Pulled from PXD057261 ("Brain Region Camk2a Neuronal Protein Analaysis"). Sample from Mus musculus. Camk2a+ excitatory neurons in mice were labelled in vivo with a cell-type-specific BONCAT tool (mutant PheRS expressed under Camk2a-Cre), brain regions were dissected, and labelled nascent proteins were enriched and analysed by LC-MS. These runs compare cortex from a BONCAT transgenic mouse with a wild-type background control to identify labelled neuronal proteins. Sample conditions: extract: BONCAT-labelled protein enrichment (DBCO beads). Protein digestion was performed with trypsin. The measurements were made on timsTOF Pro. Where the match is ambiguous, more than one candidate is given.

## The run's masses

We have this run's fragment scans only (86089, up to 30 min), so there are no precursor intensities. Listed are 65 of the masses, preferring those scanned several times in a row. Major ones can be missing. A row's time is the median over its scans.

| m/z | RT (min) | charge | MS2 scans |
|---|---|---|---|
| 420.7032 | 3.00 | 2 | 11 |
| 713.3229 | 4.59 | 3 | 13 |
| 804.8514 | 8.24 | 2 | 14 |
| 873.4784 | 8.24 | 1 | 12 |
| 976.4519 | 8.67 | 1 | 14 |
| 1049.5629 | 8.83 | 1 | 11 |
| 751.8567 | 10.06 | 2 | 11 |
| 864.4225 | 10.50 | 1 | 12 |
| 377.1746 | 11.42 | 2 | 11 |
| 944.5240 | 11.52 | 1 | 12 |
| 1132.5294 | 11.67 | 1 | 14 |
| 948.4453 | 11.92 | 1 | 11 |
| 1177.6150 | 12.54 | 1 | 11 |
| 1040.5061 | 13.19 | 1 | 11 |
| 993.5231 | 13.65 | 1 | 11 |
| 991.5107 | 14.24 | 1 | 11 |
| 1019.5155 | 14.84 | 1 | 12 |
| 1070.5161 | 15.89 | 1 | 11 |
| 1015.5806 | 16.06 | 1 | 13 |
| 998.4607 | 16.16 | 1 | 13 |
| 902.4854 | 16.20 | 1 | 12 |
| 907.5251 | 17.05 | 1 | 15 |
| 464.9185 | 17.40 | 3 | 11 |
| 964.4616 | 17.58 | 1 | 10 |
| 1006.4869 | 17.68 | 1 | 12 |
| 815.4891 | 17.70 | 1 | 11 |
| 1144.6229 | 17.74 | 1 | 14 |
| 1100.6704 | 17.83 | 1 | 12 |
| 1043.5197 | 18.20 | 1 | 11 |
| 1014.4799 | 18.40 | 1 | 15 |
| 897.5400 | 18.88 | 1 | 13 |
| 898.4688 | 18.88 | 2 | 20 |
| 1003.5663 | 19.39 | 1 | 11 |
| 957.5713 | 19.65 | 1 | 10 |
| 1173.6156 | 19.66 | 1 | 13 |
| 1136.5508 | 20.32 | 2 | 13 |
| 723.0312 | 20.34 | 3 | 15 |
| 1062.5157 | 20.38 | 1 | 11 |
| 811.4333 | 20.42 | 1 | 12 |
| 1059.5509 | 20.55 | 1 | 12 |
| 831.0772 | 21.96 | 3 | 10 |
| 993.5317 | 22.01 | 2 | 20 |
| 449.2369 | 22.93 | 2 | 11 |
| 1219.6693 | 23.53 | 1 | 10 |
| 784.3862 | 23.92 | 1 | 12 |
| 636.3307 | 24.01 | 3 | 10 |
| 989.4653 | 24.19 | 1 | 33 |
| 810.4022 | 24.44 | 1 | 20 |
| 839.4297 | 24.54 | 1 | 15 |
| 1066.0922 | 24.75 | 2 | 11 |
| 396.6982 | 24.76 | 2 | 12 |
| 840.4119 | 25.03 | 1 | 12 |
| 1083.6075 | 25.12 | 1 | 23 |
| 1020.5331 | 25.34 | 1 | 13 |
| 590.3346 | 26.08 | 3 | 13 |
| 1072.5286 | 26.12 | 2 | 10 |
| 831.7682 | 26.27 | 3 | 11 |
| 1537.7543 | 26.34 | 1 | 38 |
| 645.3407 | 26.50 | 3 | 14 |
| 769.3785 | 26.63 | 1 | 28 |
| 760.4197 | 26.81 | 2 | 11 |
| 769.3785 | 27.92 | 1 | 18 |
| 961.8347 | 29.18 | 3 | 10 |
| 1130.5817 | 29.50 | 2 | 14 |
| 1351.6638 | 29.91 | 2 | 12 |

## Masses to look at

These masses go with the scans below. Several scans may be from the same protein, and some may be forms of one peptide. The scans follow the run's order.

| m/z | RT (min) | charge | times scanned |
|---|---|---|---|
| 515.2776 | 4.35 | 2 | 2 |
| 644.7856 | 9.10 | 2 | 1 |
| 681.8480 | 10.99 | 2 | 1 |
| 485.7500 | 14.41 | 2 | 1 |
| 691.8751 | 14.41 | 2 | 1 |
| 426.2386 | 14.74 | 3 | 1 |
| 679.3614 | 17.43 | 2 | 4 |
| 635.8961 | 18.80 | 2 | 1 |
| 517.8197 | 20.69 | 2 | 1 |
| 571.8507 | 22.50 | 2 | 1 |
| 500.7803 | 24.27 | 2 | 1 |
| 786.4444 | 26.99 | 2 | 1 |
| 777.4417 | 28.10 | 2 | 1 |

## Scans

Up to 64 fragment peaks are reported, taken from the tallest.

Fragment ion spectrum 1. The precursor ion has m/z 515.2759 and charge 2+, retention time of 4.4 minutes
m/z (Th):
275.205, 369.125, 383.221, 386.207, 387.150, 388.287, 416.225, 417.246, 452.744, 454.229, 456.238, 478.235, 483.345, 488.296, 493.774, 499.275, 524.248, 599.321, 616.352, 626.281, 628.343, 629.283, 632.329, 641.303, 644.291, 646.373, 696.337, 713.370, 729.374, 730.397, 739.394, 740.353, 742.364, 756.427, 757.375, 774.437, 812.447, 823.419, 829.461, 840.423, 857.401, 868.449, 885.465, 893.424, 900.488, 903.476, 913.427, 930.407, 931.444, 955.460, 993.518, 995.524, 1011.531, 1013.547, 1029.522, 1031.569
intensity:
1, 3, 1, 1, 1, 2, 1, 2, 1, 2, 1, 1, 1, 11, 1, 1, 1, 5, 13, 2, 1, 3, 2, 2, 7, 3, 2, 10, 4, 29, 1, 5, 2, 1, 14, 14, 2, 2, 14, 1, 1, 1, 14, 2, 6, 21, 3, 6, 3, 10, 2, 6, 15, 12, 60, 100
Fragment assignments: 730.397 -> y6, 829.461 -> y7, 616.352 -> y5, 488.296 -> y4, 713.370 -> y6-NH3, 900.488 -> y8, 599.321 -> y5-NH3, 812.447 -> y7-NH3, 524.248 -> b5-H2O
Candidates, best first:
1. EAVNQANKR, high

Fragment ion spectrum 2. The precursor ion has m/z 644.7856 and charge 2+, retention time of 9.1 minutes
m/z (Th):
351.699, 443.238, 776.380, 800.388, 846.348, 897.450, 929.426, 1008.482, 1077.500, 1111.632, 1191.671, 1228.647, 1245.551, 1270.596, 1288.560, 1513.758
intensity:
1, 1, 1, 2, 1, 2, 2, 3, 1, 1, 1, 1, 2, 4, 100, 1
Fragment assignments: 1288.560 -> parent, 800.388 -> y6-NH3, 929.426 -> y7-NH3, 351.699 -> y5^2, 443.238 -> y3-NH3
Candidates, best first:
1. (-17.03)-QAC(+57.02)EDELRER, low

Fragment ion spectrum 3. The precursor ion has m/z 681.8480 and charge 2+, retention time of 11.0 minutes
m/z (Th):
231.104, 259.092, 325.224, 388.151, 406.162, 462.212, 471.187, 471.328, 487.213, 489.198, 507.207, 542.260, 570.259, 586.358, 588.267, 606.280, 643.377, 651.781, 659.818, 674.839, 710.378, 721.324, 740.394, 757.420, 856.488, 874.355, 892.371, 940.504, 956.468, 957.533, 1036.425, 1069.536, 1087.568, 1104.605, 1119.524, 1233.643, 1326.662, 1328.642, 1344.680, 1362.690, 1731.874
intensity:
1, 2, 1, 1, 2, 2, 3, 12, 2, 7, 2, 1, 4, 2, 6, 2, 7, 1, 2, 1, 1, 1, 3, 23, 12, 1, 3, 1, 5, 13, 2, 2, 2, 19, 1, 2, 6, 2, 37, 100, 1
Fragment assignments: 1362.690 -> parent, 757.420 -> y7, 1104.605 -> y10, 957.533 -> y9, 856.488 -> y8, 471.328 -> y4, 489.198 -> b4-H2O, 643.377 -> y6, 588.267 -> b5-H2O, 740.394 -> y7-NH3, 892.371 -> b8, 507.207 -> b4, 1233.643 -> y11, 1087.568 -> y10-NH3, 586.358 -> y5, 406.162 -> b3, 259.092 -> b2, 606.280 -> b5, 388.151 -> b3-H2O, 874.355 -> b8-H2O, 325.224 -> internal PVK, 940.504 -> y9-NH3
Candidates, best first:
1. EEFTVNGDPVKK, high

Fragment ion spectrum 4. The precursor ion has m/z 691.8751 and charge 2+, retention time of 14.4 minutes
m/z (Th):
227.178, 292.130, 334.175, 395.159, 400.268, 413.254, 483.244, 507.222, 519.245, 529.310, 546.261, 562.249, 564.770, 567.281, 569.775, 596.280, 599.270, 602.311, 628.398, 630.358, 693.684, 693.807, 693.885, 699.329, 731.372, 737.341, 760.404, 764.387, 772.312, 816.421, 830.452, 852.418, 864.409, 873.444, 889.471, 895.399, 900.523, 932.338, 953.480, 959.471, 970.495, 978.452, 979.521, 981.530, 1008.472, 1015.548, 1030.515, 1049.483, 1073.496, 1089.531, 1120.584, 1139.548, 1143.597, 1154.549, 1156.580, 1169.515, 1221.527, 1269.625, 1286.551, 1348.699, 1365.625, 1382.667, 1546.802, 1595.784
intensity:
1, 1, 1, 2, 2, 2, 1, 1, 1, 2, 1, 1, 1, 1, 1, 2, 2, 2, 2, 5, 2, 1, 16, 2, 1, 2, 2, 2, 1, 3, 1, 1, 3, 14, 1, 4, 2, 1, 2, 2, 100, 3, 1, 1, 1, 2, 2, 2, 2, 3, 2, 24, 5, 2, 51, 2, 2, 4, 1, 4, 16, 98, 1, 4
Fragment assignments: 970.495 -> y9, 1156.580 -> y10, 1139.548 -> y10-NH3, 873.444 -> y8, 630.358 -> y5, 816.421 -> y7, 953.480 -> y9-NH3, 413.254 -> b3, 529.310 -> y4, 400.268 -> y3, 227.178 -> b2
Candidates, best first:
1. IIWPGGETEKPR, high

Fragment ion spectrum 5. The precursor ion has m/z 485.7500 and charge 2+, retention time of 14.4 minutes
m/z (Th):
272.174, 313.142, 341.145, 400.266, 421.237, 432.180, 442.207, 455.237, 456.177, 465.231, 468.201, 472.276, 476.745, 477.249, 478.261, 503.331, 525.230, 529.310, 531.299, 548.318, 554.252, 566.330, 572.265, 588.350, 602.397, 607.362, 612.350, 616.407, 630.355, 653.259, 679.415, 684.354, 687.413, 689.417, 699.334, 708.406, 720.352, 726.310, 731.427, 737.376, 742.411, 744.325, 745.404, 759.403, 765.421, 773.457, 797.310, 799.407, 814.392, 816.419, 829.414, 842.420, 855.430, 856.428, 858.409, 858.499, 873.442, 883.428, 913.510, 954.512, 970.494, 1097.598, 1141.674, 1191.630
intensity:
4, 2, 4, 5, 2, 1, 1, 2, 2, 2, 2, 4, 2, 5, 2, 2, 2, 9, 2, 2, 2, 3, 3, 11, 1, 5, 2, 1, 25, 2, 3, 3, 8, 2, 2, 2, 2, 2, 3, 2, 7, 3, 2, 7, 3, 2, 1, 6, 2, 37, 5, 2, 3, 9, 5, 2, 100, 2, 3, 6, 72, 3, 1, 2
Relative to scan 4, the neutral mass is about 412.25 Da lighter. The peaks in common include that scan's y3, y4, y5, y7 and y8.
Fragment assignments: 873.442 -> y8, 970.494 -> parent, 816.419 -> y7, 630.355 -> y5, 529.310 -> y4, 759.403 -> y6, 400.266 -> y3, 272.174 -> y2, 341.145 -> b4, 855.430 -> y8-H2O, 612.350 -> y5-H2O, 699.334 -> b7, 476.745 -> parent-H2O^2
Candidates, best first:
1. PGGETEKPR, high

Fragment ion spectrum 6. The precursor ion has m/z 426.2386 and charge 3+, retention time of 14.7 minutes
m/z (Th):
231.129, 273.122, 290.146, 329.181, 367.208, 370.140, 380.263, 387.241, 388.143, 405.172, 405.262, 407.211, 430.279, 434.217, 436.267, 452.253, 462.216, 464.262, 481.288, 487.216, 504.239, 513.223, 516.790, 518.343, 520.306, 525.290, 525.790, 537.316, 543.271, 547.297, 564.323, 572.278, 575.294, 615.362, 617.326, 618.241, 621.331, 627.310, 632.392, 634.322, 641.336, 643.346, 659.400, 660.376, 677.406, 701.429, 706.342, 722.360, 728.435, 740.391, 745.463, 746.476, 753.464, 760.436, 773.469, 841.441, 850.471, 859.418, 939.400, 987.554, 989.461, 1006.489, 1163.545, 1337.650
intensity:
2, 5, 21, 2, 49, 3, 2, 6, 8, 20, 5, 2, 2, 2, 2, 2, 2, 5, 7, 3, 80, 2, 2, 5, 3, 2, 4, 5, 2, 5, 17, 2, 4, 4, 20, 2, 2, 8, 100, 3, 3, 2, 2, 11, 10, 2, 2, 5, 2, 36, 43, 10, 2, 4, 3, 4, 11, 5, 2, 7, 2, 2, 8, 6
Fragment assignments: none
Candidates, best first: not identified

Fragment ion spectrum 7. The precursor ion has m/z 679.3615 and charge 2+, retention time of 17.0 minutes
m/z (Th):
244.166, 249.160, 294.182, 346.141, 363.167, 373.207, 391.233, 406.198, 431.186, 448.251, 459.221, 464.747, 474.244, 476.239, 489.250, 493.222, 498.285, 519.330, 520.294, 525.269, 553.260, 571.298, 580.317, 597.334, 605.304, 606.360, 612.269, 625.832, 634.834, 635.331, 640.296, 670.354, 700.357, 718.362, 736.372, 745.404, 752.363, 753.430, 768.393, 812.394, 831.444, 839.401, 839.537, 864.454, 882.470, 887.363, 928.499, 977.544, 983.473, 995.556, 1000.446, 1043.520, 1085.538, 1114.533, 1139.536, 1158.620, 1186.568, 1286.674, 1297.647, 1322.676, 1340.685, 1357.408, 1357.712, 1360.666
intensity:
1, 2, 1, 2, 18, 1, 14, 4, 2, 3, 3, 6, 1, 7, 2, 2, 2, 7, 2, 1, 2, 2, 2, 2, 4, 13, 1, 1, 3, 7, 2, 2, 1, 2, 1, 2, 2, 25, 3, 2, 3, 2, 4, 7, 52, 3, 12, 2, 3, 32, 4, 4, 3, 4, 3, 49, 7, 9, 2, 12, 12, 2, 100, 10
Fragment assignments: 1357.712 -> parent, 882.470 -> y7, 1158.620 -> y9, 995.556 -> y8, 753.430 -> y6, 363.167 -> b3, 391.233 -> y3, 606.360 -> y5, 1286.674 -> y10, 864.454 -> y7-H2O, 635.331 -> y10-NH3^2, 519.330 -> y4, 406.198 -> internal YIE, 459.221 -> b4-NH3, 634.834 -> y10-H2O^2, 346.141 -> b3-NH3, 839.401 -> b7, 977.544 -> y8-H2O, 752.363 -> b6, 670.354 -> parent-H2O^2, 571.298 -> y9-NH3^2, 498.285 -> y8^2, 294.182 -> y2
Candidates, best first:
1. AQYIEFSKPFK, high

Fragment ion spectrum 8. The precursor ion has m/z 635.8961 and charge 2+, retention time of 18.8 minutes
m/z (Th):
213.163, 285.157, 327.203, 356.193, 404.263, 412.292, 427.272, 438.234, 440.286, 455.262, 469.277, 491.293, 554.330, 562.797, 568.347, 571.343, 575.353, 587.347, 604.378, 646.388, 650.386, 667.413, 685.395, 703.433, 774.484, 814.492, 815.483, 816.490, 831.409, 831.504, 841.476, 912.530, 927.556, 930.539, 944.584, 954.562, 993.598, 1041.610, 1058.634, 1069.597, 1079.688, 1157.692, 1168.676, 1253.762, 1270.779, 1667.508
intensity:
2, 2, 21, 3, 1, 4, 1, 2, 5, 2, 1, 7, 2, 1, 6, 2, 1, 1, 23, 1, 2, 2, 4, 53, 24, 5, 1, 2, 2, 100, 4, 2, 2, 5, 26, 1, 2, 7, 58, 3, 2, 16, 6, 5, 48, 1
Fragment assignments: 831.504 -> y8, 1058.634 -> y10, 1270.779 -> parent, 944.584 -> y9, 774.484 -> y7, 604.378 -> y5, 327.203 -> b3, 1157.692 -> y11, 491.293 -> y4, 1041.610 -> y10-NH3, 568.347 -> b6, 440.286 -> b4, 412.292 -> a4, 356.193 -> internal NIGA, 285.157 -> internal NIG, 667.413 -> b7, 927.556 -> y9-NH3, 554.330 -> b11-NH3^2, 650.386 -> b7-NH3, 213.163 -> b2, 404.263 -> y3, 587.347 -> y5-NH3
Candidates, best first:
1. IVNIGAVLSTRK, high

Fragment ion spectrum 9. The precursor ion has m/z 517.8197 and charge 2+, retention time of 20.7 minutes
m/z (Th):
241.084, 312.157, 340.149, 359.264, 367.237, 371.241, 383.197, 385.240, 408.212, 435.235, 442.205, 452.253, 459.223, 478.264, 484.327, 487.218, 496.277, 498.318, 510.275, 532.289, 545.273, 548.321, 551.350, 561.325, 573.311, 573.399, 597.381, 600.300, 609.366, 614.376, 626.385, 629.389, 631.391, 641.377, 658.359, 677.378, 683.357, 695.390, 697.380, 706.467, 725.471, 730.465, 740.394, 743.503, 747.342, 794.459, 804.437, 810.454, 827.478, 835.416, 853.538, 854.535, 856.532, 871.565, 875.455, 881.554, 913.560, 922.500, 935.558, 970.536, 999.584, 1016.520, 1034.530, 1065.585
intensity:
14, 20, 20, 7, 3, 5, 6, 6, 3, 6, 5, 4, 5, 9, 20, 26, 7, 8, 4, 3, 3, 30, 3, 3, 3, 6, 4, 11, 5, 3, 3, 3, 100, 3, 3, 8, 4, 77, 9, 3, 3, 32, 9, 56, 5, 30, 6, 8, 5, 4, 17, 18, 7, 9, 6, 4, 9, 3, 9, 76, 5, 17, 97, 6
Fragment assignments: 743.503 -> y7, 854.535 -> y8-NH3, 853.538 -> y8-H2O, 871.565 -> y8, 359.264 -> y3, 573.399 -> y5, 545.273 -> b5-H2O, 658.359 -> b6-H2O
Candidates, best first:
1. YQGLTILVK, fairly high

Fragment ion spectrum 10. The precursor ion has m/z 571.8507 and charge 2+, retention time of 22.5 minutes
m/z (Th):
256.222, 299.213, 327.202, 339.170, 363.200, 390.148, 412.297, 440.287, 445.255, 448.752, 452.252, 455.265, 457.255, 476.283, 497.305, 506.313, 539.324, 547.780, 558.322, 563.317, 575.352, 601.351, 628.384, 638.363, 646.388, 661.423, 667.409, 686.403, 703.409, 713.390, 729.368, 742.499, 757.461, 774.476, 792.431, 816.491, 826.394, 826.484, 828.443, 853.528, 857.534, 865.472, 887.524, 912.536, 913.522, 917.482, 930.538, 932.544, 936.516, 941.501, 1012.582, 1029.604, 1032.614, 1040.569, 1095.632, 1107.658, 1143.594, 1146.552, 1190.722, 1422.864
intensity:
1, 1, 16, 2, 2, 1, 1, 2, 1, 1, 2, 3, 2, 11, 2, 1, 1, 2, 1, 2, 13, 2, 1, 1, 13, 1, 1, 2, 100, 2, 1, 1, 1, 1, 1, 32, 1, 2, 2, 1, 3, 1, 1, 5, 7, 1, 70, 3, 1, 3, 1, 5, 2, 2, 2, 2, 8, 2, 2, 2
Against scan 8, the neutral mass is about 128.09 Da lighter. The peaks in common include that scan's b3, b4 and b7. Shifted by that mass: scan 8's y4 to 363.200 (y3 here), y5 to 476.283 (y4 here), y7 to 646.388 (y6 here), y8 to 703.409 (y7 here), y9 to 816.491 (y8 here).
Fragment assignments: 703.409 -> y7, 930.538 -> y9, 816.491 -> y8, 327.202 -> b3, 646.388 -> y6, 575.352 -> y5, 476.283 -> y4, 1029.604 -> y10, 912.536 -> y9-H2O, 363.200 -> y3, 497.305 -> b5, 440.287 -> b4, 457.255 -> y9-NH3^2, 628.384 -> y6-H2O, 667.409 -> b7, 558.322 -> y5-NH3, 1012.582 -> y10-NH3
Candidates, best first:
1. IVNIGAVLSTR, high

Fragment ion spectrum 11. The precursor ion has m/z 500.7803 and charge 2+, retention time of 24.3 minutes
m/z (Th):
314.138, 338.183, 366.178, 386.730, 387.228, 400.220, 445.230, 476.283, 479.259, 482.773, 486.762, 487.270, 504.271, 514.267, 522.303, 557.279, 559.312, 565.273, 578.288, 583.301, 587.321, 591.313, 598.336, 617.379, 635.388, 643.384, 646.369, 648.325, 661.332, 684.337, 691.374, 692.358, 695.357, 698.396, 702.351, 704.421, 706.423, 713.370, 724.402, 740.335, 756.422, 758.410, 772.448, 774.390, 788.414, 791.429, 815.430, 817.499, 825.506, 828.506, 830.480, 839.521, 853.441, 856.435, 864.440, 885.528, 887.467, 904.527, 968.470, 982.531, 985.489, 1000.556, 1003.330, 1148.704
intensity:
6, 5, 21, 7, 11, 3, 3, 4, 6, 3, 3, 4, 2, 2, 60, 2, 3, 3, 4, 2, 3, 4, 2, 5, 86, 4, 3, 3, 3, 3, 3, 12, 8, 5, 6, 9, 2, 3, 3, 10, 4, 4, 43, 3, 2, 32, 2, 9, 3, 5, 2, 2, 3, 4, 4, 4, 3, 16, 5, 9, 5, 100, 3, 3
Fragment assignments: 1000.556 -> parent, 635.388 -> y5, 522.303 -> y4, 772.448 -> y6, 366.178 -> b3, 695.357 -> b6-H2O, 386.730 -> y6^2, 479.259 -> b4, 617.379 -> y5-H2O, 338.183 -> a3, 885.528 -> y7, 713.370 -> b6
Candidates, best first:
1. (+27.99)-SIHLSFLR, medium
2. S(+27.99)IHLSFLR, very low

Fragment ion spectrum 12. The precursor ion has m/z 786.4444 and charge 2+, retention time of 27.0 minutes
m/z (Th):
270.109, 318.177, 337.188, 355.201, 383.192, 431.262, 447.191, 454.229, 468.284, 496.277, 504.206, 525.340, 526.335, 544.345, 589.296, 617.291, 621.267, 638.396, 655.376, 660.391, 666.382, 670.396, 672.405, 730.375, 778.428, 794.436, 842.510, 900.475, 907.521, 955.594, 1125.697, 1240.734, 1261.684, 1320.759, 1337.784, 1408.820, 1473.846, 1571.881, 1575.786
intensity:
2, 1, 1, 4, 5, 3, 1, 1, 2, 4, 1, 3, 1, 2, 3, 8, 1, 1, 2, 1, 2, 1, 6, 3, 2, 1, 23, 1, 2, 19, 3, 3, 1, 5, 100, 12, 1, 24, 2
Fragment assignments: 1337.784 -> y13, 1571.881 -> parent, 842.510 -> y8, 955.594 -> y9, 1408.820 -> y14, 617.291 -> b6, 672.405 -> y6, 383.192 -> internal PDGI, 1320.759 -> y13-NH3, 496.277 -> internal PDGII, 589.296 -> a6, 431.262 -> y4, 730.375 -> b7, 1240.734 -> y12, 1125.697 -> y11, 270.109 -> internal PDG, 544.345 -> y5, 655.376 -> y6-NH3, 660.391 -> y13-H2O^2, 318.177 -> y3, 504.206 -> b5, 447.191 -> b4, 900.475 -> b9, 526.335 -> y10-NH3^2
Candidates, best first:
1. YAPDGIIGLQLINGK, high

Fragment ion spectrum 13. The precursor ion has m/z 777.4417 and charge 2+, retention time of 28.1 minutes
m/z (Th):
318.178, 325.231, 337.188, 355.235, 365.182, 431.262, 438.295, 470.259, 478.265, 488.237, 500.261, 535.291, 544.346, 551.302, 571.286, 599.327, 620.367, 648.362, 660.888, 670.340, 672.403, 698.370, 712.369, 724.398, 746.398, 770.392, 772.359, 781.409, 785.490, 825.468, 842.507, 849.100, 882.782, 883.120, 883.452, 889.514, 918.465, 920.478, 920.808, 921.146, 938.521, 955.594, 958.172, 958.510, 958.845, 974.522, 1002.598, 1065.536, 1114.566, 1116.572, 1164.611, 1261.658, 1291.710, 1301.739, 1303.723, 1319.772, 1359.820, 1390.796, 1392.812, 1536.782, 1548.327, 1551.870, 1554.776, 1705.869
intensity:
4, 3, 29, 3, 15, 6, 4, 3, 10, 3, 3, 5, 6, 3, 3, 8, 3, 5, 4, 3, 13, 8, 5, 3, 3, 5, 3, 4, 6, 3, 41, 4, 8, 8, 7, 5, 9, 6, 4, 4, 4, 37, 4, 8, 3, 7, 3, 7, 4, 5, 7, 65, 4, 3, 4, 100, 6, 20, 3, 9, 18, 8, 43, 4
Relative to scan 12, the neutral mass is about 18.01 Da lighter. The peaks in common include that scan's y3, y4, y5, y6, y8 and y9. Shifted by that mass: that scan's b7 to 712.369, y13 to 1319.772, y14 to 1390.796.
Fragment assignments: 1319.772 -> y13, 842.507 -> y8, 955.594 -> y9, 1390.796 -> y14, 365.182 -> internal PD(-18.01)GI, 672.403 -> y6, 478.265 -> internal PD(-18.01)GII, 785.490 -> y7, 431.262 -> y4, 544.346 -> y5, 535.291 -> internal PD(-18.01)GIIG, 712.369 -> b7, 318.178 -> y3, 355.235 -> internal LQL
Candidates, best first:
1. YAPD(-18.01)GIIGLQLINGK, fairly high

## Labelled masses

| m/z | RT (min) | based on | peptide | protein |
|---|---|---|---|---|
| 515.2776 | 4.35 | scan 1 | EAVNQANKR | Grin1 |
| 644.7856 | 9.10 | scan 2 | (-17.03)-QAC(+57.02)EDELRER (uncertain) | Rnf40, if the peptide is right |
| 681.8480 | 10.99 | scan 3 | EEFTVNGDPVKK | Grin1 |
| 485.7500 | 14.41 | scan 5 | PGGETEKPR | Grin1 |
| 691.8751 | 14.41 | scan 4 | IIWPGGETEKPR | Grin1 |
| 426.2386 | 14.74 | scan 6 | not assigned | - |
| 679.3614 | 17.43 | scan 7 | AQYIEFSKPFK | Grin1 |
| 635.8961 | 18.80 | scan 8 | IVNIGAVLSTRK | Grin1 |
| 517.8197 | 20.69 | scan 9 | YQGLTILVK | Grin1 |
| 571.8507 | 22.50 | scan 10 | IVNIGAVLSTR | Grin1 |
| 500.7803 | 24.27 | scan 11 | (+27.99)-SIHLSFLR (site uncertain) | Grin1 |
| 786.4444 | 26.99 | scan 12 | YAPDGIIGLQLINGK | Grin1 |
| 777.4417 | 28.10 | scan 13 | YAPD(-18.01)GIIGLQLINGK | Grin1 |

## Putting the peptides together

- Scans 1, 3, 4, 5, 7, 8, 9, 10, 11, 12 and 13: 10 peptides of Glutamate receptor ionotropic, NMDA 1 (Grin1, P35438). These scans cover residues 26-37, 44-52, 132-139, 261-275, 379-390, 422-433 and 524-543 of its 938 residues.